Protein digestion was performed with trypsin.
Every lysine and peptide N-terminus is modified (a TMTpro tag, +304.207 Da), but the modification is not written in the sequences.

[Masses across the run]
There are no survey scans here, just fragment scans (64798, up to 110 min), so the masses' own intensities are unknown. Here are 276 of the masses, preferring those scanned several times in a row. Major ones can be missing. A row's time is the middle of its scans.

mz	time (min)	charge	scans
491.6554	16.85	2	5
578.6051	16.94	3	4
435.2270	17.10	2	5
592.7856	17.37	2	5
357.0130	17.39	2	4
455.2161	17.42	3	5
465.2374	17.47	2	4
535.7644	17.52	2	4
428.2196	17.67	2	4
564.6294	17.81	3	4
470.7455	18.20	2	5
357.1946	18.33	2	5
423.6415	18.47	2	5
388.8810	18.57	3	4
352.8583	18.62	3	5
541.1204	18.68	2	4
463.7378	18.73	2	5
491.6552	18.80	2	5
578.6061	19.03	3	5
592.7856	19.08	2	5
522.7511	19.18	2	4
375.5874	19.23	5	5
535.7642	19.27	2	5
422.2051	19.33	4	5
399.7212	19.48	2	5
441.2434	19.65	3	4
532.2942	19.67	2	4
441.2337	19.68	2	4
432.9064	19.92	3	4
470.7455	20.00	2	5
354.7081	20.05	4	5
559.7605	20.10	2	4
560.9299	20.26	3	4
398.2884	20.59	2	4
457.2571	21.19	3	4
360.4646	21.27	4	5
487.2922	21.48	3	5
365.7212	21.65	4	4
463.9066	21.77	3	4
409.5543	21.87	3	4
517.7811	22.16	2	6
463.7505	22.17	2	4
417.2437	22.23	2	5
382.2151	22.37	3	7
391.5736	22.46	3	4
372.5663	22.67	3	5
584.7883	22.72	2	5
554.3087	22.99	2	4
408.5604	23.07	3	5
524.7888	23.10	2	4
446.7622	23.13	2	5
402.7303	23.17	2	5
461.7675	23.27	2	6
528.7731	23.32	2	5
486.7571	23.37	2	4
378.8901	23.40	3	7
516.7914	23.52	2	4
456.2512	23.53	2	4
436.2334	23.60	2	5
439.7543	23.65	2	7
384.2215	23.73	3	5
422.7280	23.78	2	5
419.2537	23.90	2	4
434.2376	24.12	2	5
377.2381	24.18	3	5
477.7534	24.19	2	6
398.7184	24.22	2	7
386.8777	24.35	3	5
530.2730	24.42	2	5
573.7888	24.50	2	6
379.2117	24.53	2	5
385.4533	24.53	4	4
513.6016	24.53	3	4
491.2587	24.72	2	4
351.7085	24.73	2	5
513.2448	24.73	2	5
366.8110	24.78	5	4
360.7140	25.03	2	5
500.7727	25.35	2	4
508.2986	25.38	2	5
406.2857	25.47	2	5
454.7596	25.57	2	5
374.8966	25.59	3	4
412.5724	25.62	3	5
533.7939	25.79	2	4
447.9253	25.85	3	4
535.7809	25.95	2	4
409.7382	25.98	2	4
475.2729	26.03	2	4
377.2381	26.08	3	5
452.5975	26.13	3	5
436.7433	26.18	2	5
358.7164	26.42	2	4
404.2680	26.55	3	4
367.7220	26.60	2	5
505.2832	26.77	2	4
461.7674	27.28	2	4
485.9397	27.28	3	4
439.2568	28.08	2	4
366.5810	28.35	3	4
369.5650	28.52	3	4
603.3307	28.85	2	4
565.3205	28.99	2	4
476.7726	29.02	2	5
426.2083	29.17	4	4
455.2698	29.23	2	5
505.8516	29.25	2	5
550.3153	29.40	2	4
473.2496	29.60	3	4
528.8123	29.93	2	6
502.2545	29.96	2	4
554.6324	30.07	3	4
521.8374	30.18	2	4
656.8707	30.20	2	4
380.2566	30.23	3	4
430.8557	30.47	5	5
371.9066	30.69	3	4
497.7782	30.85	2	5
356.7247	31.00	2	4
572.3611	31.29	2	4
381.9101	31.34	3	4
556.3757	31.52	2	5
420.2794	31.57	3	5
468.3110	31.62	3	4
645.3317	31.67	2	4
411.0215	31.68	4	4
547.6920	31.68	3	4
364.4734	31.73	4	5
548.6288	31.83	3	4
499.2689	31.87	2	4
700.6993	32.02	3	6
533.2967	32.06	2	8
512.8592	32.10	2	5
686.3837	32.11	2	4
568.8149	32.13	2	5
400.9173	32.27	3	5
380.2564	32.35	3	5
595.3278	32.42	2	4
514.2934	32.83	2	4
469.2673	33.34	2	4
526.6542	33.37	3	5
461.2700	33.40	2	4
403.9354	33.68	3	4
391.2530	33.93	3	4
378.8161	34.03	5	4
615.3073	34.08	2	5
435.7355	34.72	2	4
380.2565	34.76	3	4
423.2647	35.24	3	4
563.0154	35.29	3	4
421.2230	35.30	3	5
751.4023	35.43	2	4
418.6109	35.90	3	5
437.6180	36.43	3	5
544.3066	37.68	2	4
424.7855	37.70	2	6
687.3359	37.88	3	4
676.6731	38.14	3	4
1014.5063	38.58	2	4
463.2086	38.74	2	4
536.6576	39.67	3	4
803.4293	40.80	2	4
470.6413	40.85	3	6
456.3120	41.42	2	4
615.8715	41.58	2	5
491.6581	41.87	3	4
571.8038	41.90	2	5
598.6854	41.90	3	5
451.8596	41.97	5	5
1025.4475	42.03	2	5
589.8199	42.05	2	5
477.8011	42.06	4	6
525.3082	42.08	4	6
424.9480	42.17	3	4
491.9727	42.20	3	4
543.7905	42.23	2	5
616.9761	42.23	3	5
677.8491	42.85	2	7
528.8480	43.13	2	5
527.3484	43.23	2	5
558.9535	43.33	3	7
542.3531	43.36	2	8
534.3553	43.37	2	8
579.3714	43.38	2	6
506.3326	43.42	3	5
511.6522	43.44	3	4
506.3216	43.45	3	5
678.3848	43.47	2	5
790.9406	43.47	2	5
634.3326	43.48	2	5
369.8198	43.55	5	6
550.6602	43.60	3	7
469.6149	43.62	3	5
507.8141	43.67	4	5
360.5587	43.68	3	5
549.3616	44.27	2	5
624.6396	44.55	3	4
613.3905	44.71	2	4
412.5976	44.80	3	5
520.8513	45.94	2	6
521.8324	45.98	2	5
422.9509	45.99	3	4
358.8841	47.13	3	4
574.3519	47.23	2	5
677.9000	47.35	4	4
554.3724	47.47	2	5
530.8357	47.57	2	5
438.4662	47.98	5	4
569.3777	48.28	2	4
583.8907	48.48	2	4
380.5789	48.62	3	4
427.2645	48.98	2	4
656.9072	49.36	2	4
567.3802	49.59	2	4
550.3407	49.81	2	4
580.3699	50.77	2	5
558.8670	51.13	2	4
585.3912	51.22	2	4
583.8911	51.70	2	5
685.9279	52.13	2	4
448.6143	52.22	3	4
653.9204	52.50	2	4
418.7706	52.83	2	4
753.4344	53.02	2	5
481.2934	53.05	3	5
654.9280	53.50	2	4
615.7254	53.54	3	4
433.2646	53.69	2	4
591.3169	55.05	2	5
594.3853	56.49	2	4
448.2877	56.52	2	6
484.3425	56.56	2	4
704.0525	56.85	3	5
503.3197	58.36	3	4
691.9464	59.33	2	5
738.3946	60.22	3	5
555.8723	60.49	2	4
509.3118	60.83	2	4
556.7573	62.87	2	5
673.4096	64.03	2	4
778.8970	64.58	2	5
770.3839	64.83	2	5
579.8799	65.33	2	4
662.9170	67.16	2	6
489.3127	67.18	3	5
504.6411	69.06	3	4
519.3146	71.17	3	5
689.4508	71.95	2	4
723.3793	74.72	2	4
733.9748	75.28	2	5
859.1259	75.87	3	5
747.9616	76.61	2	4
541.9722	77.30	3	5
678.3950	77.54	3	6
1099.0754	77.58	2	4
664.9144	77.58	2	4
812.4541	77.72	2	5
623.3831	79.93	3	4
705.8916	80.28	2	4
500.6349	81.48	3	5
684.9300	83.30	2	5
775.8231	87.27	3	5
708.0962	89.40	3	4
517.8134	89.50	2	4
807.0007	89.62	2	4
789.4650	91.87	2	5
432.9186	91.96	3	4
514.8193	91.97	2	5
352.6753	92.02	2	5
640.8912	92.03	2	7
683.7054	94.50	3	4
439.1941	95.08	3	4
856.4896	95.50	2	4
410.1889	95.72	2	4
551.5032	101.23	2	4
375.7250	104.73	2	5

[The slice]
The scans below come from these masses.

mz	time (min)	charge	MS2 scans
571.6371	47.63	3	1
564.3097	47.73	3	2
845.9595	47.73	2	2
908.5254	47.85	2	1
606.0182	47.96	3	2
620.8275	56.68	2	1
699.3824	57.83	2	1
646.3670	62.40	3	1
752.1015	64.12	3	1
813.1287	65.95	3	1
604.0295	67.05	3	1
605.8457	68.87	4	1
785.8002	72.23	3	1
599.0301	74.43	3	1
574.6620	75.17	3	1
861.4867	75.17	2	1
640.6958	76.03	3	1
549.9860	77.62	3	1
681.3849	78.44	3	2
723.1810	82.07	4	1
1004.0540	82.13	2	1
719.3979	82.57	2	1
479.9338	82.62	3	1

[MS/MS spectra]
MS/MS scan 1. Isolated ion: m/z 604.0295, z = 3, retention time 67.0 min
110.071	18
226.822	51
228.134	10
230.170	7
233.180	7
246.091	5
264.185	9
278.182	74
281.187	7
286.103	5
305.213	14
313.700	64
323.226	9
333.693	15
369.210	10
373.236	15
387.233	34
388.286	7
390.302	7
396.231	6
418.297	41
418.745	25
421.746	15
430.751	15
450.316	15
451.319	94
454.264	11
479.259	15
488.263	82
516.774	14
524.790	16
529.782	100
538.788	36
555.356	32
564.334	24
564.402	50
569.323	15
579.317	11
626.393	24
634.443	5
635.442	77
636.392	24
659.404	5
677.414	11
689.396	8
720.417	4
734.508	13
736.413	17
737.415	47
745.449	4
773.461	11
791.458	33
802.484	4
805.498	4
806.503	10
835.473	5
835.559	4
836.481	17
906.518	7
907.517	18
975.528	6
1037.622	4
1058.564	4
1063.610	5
Annotation: b7-H2O++ 529.782, y1 451.319, b6++ 488.263, y3 635.442, b2++ 278.182, b3++ 313.700, y2 564.402, b1 418.297, b7++ 538.788, b4++ 387.233, b2 555.356, b3 626.393, immonium H 110.071, b5++ 430.751, b5-H2O++ 421.746, b6-H2O++ 479.259, whole tag 305.213, y4 734.508, b4 773.461, b8-H2O++ 579.317, a1 390.302, b6 975.528, y5 835.559, b7-H2O 1058.564, y7 1037.622
Assignment: IHAFSDTVALK, probability 99%
Likely co-fragmented peptide: TYPAVAVGIGQK, charge 3, m/z 604.70; its peaks: b2 569.323, b4 737.415, y5 806.503, b5 836.481, b6 907.517, b8 1063.610

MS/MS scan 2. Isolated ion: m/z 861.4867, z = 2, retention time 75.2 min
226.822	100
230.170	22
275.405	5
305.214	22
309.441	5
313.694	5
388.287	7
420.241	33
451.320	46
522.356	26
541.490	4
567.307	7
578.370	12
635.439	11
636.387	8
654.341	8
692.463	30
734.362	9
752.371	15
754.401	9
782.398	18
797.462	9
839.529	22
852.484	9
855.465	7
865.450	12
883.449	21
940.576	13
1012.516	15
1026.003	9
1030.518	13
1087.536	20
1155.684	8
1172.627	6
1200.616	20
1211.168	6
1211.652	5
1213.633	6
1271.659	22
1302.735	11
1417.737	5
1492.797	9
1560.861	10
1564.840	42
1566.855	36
Annotation: y1 451.320, b1 420.241, y4 692.463, y2 522.356, b9 1271.659, whole tag 305.214, y5 839.529, b5 883.449, b8 1200.616, b7 1087.536, b4 782.398, b6 1030.518, y6 940.576, y3 635.439, y9 1302.735, a4 754.401, precursor-H2O++ 852.484, b3 654.341, b2 567.307, a8 1172.627
Assignment: DFSQTFGLAK, probability 99%

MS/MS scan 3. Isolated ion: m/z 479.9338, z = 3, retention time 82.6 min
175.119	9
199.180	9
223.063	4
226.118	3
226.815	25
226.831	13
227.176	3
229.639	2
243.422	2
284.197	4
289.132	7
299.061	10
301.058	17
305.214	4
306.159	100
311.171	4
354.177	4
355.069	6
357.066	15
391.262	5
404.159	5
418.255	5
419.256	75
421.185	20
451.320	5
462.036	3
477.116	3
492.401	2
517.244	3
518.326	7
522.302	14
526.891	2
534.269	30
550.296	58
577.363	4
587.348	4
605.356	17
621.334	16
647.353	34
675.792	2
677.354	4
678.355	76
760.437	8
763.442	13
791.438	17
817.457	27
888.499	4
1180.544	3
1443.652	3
Annotation: y2 306.159, b4 678.355, b1 419.256, b2 550.296, y5 647.353, y4 534.269, y7 817.457, y3 421.185, b5 791.438, b3 621.334, a2 522.302, a5 763.442, internal-LL-CO 199.180, y1 175.119, y6 760.437, y2-NH3 289.132, a1 391.262, y3-NH3 404.159, whole tag 305.214, internal-GLL 284.197, y8 888.499, internal-LL 227.176, y4-NH3 517.244
Assignment: NMAGLLIDMR, probability 99%

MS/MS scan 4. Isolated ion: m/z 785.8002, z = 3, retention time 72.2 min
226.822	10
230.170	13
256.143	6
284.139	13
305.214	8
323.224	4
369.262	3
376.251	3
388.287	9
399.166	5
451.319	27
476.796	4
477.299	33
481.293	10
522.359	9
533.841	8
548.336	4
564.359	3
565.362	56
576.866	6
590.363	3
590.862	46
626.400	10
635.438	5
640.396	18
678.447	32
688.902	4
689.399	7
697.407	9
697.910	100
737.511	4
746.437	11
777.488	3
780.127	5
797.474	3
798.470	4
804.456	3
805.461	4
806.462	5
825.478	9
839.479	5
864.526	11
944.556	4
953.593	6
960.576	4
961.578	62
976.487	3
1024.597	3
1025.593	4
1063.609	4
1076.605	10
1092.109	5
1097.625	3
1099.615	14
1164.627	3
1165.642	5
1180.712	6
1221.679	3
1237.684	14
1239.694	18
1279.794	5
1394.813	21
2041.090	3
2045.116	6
Annotation: b7++ 697.910, y5 961.578, y2 565.362, b5++ 590.862, b3++ 477.299, y3 678.447, y1 451.319, b7 1394.813, b6++ 640.396, internal-PW 284.139, b8++ 746.437, y4 864.526, y6 1076.605, y5++ 481.293, whole tag 305.214, b4++ 533.841, b7-NH3++ 689.399, b3 953.593, internal-PW-CO 256.143, b5 1180.712, internal-DPW 399.166, precursor-NH3+++ 780.127, b6 1279.794, b9++ 839.479, b7-H2O++ 688.902, y2-NH3 548.336, b1 737.511, y5-NH3 944.556, b1++ 369.262
Assignment: KTDLNVDPWINK, probability 99%

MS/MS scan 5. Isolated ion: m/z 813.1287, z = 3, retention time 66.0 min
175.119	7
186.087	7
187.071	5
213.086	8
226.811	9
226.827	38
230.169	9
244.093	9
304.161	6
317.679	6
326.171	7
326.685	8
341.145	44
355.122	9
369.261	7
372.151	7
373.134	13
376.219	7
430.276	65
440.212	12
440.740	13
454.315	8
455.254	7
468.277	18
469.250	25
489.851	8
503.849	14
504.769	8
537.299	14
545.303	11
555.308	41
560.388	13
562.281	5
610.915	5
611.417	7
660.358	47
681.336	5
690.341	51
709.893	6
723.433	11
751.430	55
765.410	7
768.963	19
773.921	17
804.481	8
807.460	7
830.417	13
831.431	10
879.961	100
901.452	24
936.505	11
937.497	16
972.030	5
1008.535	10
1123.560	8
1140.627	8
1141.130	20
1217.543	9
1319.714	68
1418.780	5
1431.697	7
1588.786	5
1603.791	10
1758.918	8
Annotation: y4 430.276, internal-GDAP 341.145, y9 901.452, b10++ 768.963, b4++ 503.849, y8 830.417, b5++ 560.388, y5 545.303, y13 1217.543, internal-GDA 244.093, b11++ 804.481, b3++ 454.315, b1++ 369.261, y1 175.119, b6++ isotope 611.417, precursor-NH3+++ 807.460, y15 1431.697, b6++ 610.915
Assignment: KIGVLTSGGDAPGMN(deam)AAIR, probability 99%

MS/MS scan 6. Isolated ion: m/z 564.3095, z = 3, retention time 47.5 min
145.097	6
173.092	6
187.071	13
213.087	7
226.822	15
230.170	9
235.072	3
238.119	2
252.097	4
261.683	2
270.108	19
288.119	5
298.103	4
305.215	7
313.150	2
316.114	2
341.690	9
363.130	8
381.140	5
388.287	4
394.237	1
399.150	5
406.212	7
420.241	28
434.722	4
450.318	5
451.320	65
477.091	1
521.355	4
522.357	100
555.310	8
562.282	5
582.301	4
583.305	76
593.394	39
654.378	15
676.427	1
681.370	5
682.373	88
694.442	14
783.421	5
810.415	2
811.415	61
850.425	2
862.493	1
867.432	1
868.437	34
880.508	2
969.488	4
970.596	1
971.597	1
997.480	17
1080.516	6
Annotation: y2 522.357, b3 682.373, b2 583.305, y1 451.320, b4 811.415, y3 593.394, b5 868.437, b1 420.241, internal-GET-H2O 270.108, b6 997.480, a3 654.378, y4 694.442, internal-EG 187.071, a2 555.310, whole tag 305.215, b7-H2O 1080.516, internal-TA 173.092, internal-TA-CO 145.097, a4 783.421, internal-GET 288.119, internal-EGE-H2O 298.103, a6 969.488, y2++ 261.683, internal-EGE 316.114, b5-H2O 850.425, y6 880.508, y6-H2O 862.493, y4-H2O 676.427
Assignment: DYVEGETAAK, probability 99%

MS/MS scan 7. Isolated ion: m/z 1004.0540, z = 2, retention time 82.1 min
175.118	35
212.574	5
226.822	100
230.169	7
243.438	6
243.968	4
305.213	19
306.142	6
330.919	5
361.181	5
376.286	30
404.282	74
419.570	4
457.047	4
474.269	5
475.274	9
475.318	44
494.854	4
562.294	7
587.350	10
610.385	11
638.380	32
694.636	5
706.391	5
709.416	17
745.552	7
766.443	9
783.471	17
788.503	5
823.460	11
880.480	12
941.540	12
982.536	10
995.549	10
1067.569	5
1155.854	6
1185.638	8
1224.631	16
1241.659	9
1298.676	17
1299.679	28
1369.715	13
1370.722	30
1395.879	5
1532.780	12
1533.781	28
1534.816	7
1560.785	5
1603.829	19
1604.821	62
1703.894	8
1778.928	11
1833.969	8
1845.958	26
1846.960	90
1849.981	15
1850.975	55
Annotation: b1 404.282, b2 475.318, y1 175.118, b3 638.380, a1 376.286, whole tag 305.213, y16 1603.829, y13 1298.676, b4 709.416, y7 783.471, b10 1224.631, y14 1369.715, y9 941.540, y15 1532.780, b7 880.480, a3 610.385, b6 823.460, precursor-NH3++ 995.549, y5 587.350, y12 1241.659, b5 766.443, internal-AYA 306.142, y3 361.181, y4 474.269
Assignment: VAYAGGGWGTPVLLADR, probability 99%

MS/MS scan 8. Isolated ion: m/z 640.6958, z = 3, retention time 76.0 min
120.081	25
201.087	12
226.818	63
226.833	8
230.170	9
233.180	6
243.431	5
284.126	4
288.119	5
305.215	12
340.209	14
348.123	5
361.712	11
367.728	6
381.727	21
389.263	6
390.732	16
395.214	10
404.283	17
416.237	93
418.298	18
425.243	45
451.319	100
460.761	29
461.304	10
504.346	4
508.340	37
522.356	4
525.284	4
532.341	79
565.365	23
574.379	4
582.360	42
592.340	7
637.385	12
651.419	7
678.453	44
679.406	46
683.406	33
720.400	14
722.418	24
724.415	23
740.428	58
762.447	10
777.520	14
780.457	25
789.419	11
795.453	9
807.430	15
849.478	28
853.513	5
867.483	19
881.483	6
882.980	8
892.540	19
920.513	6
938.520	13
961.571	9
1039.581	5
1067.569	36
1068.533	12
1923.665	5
Annotation: y1 451.319, b3 532.341, y4 740.428, b4 679.406, y2 582.360, b8 1067.569, y3 683.406, b6-H2O 849.478, immonium F 120.081, b5 780.457, y4-H2O 722.418, b6 867.483, b1 404.283, b7 938.520, internal-AE 201.087, whole tag 305.215, y4-H2O++ 361.712, b2 461.304, b5-H2O 762.447, a4 651.419, b7-H2O 920.513, y5 853.513, internal-SAE 288.119, a3 504.346
Assignment: VGAFTSAELGTMK, probability 99%
Likely co-fragmented peptide: LFIVDSM(ox)ASEGK, charge 3, m/z 641.02; its peaks: y2 508.340, b2 565.365, y3 637.385, b3 678.453, y4 724.415, b4 777.520, y5 795.453, b5 892.540

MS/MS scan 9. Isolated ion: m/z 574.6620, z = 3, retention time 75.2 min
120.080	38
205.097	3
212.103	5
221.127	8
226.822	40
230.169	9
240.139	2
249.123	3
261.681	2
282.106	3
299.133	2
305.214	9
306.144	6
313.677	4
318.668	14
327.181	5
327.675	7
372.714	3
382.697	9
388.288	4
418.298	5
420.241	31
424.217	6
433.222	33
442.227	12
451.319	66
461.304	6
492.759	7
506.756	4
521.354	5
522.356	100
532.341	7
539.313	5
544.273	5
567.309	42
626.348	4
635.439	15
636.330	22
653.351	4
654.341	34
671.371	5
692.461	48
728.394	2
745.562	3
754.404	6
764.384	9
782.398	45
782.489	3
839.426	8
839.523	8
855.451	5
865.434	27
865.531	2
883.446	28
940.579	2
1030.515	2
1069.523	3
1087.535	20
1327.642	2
Same neutral mass as scan 2, at another charge and at about the same time. The peaks in common include that scan's b6, b7, y1, y2, y3, y4, y5 and y6.
Annotation: y2 522.356, y1 451.319, y4 692.461, b4 782.398, b2 567.309, immonium F 120.080, b3 654.341, b1 420.241, b5 883.446, b5-H2O 865.434, b3-H2O 636.330, b7 1087.535, y3 635.439, whole tag 305.214, b4-H2O 764.384, internal-TF-CO 221.127, y5 839.523, internal-TFG 306.144, a4 754.404, a2 539.313, a5 855.451, a3 626.348, internal-TF 249.123, b7-H2O 1069.523, internal-FG 205.097, b6 1030.515, y2++ 261.681, y6 940.579
Assignment: DFSQTFGLAK, probability 99%

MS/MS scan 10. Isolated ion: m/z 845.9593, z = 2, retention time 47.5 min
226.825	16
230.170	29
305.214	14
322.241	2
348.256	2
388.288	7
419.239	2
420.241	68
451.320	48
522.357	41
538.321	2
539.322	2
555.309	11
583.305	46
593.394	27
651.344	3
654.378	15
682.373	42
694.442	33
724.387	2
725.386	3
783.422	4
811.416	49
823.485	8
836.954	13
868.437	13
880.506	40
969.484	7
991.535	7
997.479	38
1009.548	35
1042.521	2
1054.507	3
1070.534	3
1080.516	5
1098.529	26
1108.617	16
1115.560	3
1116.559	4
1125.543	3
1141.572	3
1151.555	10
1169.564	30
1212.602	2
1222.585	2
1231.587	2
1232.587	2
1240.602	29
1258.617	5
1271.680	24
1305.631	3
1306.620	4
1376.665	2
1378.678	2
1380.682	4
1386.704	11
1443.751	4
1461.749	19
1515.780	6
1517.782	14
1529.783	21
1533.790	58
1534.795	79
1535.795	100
The same neutral mass as scan 6, in a different charge state and at about the same time. The peaks in common include scan 6's b4, b5, b6, y1, y2, y3, y4 and y6.
Annotation: b1 420.241, b4 811.416, y1 451.320, b2 583.305, b3 682.373, y2 522.357, y6 880.506, b6 997.479, y7 1009.548, y4 694.442, b8 1169.564, b9 1240.602, y3 593.394, b7 1098.529, y9 1271.680, y8 1108.617, a3 654.378, whole tag 305.214, b5 868.437, precursor-H2O++ 836.954, a2 555.309, b8-H2O 1151.555, y5 823.485, a6 969.484, y7-H2O 991.535, b7-H2O 1080.516, a4 783.422, a7 1070.534, a8 1141.572, a9 1212.602, b9-H2O 1222.585
Assignment: DYVEGETAAK, probability 99%

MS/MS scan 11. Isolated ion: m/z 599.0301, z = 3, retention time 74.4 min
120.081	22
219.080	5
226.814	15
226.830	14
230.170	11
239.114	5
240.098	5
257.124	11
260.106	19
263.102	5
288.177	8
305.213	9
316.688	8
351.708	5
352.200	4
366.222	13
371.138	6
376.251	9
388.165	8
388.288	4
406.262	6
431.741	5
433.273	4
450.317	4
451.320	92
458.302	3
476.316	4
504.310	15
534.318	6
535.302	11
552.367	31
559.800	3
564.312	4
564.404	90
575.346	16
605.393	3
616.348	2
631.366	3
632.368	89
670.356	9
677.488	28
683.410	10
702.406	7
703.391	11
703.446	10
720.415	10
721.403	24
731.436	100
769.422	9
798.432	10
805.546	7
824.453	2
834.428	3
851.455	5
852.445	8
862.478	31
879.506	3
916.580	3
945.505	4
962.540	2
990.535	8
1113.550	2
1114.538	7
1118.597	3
Annotation: b6 731.436, y1 451.320, y2 564.404, b5 632.368, b7 862.478, y3 677.488, internal-MQ 260.106, b4 575.346, b3 504.310, internal-QQ 257.124, a6 703.446, whole tag 305.213, b1 376.251, b8 990.535, internal-MQQ 388.165, y4 805.546, a3 476.316, b2 433.273, b9 1118.597, y5-NH3 916.580, a8 962.540
Assignment: AGAAGVMQQIIK, probability 99%
Likely co-fragmented peptide: TQVSMFDMTK, charge 3, m/z 599.32; its peaks: b2 534.318, y2 552.367, y3 683.410, b4 720.415, y4 798.432, b5 851.455, y5 945.505, b7 1113.550

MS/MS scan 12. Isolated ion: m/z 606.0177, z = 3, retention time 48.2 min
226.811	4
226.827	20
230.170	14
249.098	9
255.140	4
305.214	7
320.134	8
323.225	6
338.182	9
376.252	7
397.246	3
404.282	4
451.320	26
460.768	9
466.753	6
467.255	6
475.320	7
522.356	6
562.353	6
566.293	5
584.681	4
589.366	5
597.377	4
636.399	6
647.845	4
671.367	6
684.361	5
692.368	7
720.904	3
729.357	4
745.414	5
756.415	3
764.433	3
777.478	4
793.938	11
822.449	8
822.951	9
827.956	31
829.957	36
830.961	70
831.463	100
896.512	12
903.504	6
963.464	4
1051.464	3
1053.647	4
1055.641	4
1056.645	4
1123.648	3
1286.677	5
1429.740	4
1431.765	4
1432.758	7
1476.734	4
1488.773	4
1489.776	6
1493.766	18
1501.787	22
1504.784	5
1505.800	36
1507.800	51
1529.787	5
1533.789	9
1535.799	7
Annotation: y1 451.320, y5 896.512, b6++ 460.768, b2 475.320, b1 376.252, whole tag 305.214, b6-NH3 903.504, y2 522.356, y3 636.399, b3 562.353, y9++ 671.367, b9++ 647.845, y10++ 720.904, y7 1123.648, b5 764.433
Assignment: AVSMARPYNAK, probability 90%

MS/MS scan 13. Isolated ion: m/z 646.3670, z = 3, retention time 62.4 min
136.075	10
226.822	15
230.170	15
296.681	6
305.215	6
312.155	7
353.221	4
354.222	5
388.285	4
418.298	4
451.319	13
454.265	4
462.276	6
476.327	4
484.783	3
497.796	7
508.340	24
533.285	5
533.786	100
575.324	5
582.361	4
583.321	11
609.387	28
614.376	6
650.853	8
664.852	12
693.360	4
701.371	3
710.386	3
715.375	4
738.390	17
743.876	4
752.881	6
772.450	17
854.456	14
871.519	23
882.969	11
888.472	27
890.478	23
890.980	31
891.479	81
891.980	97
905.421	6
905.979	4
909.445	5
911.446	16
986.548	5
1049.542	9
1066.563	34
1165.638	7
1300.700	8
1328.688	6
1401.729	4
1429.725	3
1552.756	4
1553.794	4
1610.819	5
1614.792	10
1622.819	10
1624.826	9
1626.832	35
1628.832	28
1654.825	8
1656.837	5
Annotation: b6++ 533.786, b6 1066.563, y3 609.387, y2 508.340, y5 871.519, b3-NH3 738.390, y4 772.450, y1 451.319, b8++ 664.852, b7++ 583.321, immonium Y 136.075, b6-NH3 1049.542, a8 1300.700, b7 1165.638, internal-PVD 312.155, whole tag 305.215, b2++ 296.681, b8 1328.688, b2-NH3 575.324, y6 986.548, b9++ 715.375
Assignment: MRYPVDVYTGK, probability 99%

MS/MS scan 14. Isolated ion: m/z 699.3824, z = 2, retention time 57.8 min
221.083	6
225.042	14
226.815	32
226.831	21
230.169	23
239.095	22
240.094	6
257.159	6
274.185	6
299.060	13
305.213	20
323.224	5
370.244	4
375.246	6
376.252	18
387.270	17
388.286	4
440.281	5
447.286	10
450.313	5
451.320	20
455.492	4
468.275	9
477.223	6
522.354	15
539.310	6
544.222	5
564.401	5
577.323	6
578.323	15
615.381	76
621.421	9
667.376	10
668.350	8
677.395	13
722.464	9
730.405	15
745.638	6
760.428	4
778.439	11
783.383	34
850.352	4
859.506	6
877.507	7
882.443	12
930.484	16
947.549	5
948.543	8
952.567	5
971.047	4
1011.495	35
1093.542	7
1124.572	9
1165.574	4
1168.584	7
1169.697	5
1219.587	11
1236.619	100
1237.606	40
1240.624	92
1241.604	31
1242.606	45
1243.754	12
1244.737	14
Annotation: y5 615.381, b6 1011.495, b4 783.383, whole tag 305.213, y3 387.270, y8 930.484, y6 730.405, b5 882.443, b7 1124.572, b1 468.275, b3 668.350, b2 539.310, y2-NH3 257.159, y2 274.185, a1 440.281, y3-NH3 370.244
Assignment: YAEDVEIVR, probability 99%
Likely co-fragmented peptide: AAMVTVAK, charge 2, m/z 699.93; its peaks: b2 447.286, y1 451.320, y2 522.354, b3 578.323, y3 621.421, b4 677.395, y4 722.464, b5 778.439, b6 877.507, b7 948.543

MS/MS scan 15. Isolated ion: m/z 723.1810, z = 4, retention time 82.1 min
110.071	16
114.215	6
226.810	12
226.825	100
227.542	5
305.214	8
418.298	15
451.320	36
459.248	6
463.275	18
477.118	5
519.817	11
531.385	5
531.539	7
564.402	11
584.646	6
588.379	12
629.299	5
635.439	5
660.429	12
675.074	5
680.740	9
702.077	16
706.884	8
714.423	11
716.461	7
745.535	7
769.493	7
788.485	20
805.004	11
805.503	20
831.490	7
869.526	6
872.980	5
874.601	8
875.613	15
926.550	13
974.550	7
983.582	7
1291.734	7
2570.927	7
Annotation: y1 451.320, b4 788.485, y9++ isotope 805.503, b5++ 463.275, immonium H 110.071, b1 418.298, y11++ 926.550, b3 660.429, b6++ 519.817, y9++ 805.004, y2 564.402, whole tag 305.214, y10++ 869.526, b2 531.385, y3 635.439
Assignment: IIEQHINEPEKMLAALK, probability 99%

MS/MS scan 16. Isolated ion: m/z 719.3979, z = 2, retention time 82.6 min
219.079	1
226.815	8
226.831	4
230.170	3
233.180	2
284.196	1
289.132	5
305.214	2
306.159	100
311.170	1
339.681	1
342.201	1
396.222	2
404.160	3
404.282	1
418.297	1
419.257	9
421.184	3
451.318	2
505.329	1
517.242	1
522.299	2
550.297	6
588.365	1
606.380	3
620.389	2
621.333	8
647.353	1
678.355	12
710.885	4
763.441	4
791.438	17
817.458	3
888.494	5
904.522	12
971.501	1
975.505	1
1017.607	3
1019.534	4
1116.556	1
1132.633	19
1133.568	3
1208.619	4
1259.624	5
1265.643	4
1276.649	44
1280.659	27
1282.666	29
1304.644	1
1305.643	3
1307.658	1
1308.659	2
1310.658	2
The same neutral mass as scan 3, in a different charge state and at about the same time. The peaks in common include that scan's b3, b4, b5, y2, y3, y5, y7 and y8.
Annotation: y2 306.159, b8 1132.633, b5 791.438, b6 904.522, b4 678.355, b1 419.257, b3 621.333, b2 550.297, y8 888.494, y2-NH3 289.132, y9 1019.534, precursor-NH3++ 710.885, a5 763.441, y3-NH3 404.160, y7 817.458, b7 1017.607, y3 421.184, a2 522.299, whole tag 305.214, internal-LID 342.201, internal-GLL 284.196, y4-NH3 517.242, y5 647.353
Assignment: NMAGLLIDMR, probability 99%

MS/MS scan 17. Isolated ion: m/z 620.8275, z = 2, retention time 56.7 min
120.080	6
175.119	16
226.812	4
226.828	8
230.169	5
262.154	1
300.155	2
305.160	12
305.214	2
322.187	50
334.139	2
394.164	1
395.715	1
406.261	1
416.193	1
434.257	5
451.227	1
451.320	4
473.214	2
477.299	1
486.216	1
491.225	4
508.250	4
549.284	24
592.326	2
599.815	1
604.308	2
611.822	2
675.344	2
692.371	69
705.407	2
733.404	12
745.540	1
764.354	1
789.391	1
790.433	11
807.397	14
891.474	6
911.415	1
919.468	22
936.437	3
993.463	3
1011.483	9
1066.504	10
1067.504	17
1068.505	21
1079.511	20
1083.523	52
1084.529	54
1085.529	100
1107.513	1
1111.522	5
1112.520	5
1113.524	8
Annotation: y6 692.371, y2 322.187, b2 549.284, b6 919.468, y1 175.119, y7 807.397, b4 733.404, y2-NH3 305.160, a6 891.474, immonium F 120.080, b1 434.257, y4 508.250, y4-NH3 491.225, internal-DAL 300.155, a3 592.326, whole tag 305.214, a4 705.407, internal-GEF 334.139, precursor-H2O++ 611.822, y5-NH3 604.308, y6-NH3 675.344, y7-H2O 789.391, y3 451.227, a1 406.261
Assignment: EDALGEFR, probability 99%

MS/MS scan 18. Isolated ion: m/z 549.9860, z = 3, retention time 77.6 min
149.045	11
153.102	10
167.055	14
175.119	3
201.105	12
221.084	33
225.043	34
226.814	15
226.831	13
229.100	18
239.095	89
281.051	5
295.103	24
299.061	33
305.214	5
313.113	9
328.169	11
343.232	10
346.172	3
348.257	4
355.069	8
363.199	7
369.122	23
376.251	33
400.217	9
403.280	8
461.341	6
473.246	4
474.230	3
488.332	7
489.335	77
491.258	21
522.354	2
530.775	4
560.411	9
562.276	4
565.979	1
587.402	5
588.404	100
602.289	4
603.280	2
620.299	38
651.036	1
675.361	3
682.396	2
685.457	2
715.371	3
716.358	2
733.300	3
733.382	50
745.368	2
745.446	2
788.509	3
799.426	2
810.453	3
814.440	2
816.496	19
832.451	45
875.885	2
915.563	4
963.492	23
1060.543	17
Annotation: b3 588.404, b2 489.335, y6 733.382, y7 832.451, y5 620.299, b1 376.251, y8 963.492, y4 491.258, b5 816.496, internal-PM 229.100, y9 1060.543, internal-PM-CO 201.105, internal-VPM 328.169, a3 560.411, y3 363.199, a2 461.341, whole tag 305.214, y5-H2O 602.289, y4-H2O 473.246, a1 348.257, b6 915.563, y9++ 530.775, y1 175.119, y3-NH3 346.172, y6-H2O 715.371, y4-NH3 474.230, y6-NH3 716.358, y7-H2O 814.440, b4 685.457
Assignment: ALVPMVIEQTSR, probability 99%

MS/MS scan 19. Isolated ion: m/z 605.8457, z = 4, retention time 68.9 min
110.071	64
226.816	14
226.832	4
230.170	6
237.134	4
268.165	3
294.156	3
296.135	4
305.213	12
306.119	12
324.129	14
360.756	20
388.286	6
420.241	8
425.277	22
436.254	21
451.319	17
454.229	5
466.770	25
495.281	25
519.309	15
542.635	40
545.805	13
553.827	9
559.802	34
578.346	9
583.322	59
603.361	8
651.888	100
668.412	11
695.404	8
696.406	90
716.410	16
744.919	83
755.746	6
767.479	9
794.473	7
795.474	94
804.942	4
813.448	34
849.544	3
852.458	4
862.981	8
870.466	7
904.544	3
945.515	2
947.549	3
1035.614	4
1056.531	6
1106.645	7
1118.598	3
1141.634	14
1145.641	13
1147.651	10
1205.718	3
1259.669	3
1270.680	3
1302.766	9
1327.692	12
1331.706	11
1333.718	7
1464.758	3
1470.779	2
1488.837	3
Annotation: y9++ 651.888, b4 795.474, b3 696.406, y11++ 744.919, immonium H 110.071, b2 583.322, y12+++ 542.635, b7++ 559.802, y12++ 813.448, b6++ 495.281, b5++ 466.770, y4++ 425.277, b1 436.254, y3++ 360.756, y1 451.319, y10++ 716.410, internal-HGE 324.129, internal-HGE-H2O 306.119, whole tag 305.213, a3 668.412, a4 767.479, y9 1302.766, y7++ 553.827, y13++ 862.981, y8++ 603.361, y7 1106.645, internal-PVAAD 454.229, y6 1035.614, internal-VH 237.134, y12-NH3++ 804.942, internal-PVA 268.165, y11 1488.837, internal-VHG 294.156, b7 1118.598, y5-NH3 947.549, y8 1205.718, y4 849.544
Assignment: MFLVHGEPVAADELRK, probability 99%

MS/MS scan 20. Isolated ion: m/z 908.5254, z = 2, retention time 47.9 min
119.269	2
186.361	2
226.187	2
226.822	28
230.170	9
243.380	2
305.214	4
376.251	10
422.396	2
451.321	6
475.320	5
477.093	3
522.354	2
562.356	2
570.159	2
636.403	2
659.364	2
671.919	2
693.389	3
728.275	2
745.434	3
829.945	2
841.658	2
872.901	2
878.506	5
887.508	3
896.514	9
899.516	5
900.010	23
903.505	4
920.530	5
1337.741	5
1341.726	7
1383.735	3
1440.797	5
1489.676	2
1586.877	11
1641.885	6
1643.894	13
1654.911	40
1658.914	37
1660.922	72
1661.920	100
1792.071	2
Same neutral mass as scan 12, at another charge and at about the same time. Shared peaks include scan 12's b1, b2, b3, y1, y2, y3 and y5.
Annotation: precursor-NH3++ 900.010, b1 376.251, y5 896.514, y9 1341.726, y1 451.321, b2 475.320, b6 920.530, precursor-H2O++ 899.516, y10 1440.797, b6-NH3 903.505, whole tag 305.214, b4 693.389, y3 636.403, y2 522.354, b3 562.356
Assignment: AVSMARPYNAK, probability 99%

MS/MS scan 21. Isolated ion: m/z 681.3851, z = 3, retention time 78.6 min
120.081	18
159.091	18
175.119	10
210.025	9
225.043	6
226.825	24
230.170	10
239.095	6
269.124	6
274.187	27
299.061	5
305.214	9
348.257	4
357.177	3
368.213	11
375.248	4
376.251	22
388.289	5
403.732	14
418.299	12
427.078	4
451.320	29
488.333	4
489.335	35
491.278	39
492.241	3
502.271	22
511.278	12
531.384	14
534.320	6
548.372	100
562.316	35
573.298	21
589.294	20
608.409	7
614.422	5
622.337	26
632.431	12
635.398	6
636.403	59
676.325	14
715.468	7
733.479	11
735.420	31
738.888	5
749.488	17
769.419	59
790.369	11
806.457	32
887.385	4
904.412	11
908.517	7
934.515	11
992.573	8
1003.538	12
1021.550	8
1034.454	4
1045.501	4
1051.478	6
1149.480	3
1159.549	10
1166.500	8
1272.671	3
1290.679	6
Annotation: y2 548.372, b5 806.457, b4 735.420, y1 451.320, b3 622.337, immonium W 159.091, b7-H2O 1003.538, b6 934.515, whole tag 305.214, b7 1021.550, y5 908.517, b10-H2O 1290.679
Assignment: TSELAQSLSSWPK, probability 99%

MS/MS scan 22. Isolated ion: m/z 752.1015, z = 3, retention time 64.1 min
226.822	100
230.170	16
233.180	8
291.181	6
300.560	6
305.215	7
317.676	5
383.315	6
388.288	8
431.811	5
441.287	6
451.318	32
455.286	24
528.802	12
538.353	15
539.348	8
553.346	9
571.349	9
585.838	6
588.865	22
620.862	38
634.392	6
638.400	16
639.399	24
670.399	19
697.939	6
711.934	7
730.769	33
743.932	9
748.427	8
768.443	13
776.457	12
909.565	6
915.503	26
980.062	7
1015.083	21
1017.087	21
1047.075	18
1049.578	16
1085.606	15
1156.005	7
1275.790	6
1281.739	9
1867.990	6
Annotation: b6++ 620.862, precursor-CH4SO+++ 730.769, y1 451.318, y5 915.503, b3++ 455.286, y3 639.399, b7++ 670.399, y2 538.353, y7 1085.606, y4 768.443, b4++ 528.802, b8++ 743.932, y9-CH4SO 1281.739, whole tag 305.215, b7-CH4SO 1275.790, b3 909.565
Assignment: GKDM(ox)IAVFETSK, probability 99%

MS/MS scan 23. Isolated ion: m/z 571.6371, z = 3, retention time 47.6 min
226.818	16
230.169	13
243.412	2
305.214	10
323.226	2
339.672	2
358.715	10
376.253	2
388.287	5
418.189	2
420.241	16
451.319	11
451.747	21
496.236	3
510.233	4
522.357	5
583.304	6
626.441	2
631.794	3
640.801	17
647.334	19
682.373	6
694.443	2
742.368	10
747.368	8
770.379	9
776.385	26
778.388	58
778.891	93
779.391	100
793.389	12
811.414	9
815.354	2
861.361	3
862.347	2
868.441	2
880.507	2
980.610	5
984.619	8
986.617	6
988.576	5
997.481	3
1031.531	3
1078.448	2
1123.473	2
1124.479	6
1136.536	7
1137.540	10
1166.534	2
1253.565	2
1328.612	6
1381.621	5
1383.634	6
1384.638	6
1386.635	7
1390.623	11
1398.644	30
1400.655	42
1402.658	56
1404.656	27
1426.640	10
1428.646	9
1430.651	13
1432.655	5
Annotation: y6++ 451.747, y9++ 647.334, b1 420.241, y1 451.319, whole tag 305.214, b4 811.414, b3 682.373, b2 583.304, y2 522.357, y7 1031.531, y4 694.443, b5 868.441
Assignment: DYVEGETAAK with a sodium ion in place of a proton (+21.982 Da); the site is not settled, probability 40%

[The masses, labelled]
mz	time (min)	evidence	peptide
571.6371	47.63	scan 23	DYVEGETAAK with a sodium ion in place of a proton (+21.982 Da) (unlocalised) (only a guess)
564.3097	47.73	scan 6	DYVEGETAAK
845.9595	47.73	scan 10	DYVEGETAAK
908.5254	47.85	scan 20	AVSMARPYNAK
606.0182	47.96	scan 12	AVSMARPYNAK
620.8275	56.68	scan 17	EDALGEFR
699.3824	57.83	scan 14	YAEDVEIVR
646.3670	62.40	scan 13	MRYPVDVYTGK
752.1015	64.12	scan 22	GKDM(ox)IAVFETSK
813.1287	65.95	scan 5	KIGVLTSGGDAPGMN(deam)AAIR
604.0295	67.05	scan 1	IHAFSDTVALK
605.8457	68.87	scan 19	MFLVHGEPVAADELRK
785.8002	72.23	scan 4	KTDLNVDPWINK
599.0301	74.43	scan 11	AGAAGVMQQIIK
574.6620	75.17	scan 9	DFSQTFGLAK
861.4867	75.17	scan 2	DFSQTFGLAK
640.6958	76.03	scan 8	VGAFTSAELGTMK
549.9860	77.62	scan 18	ALVPMVIEQTSR
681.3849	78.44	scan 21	TSELAQSLSSWPK
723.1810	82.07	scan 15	IIEQHINEPEKMLAALK
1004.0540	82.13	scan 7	VAYAGGGWGTPVLLADR
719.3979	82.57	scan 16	NMAGLLIDMR
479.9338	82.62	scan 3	NMAGLLIDMR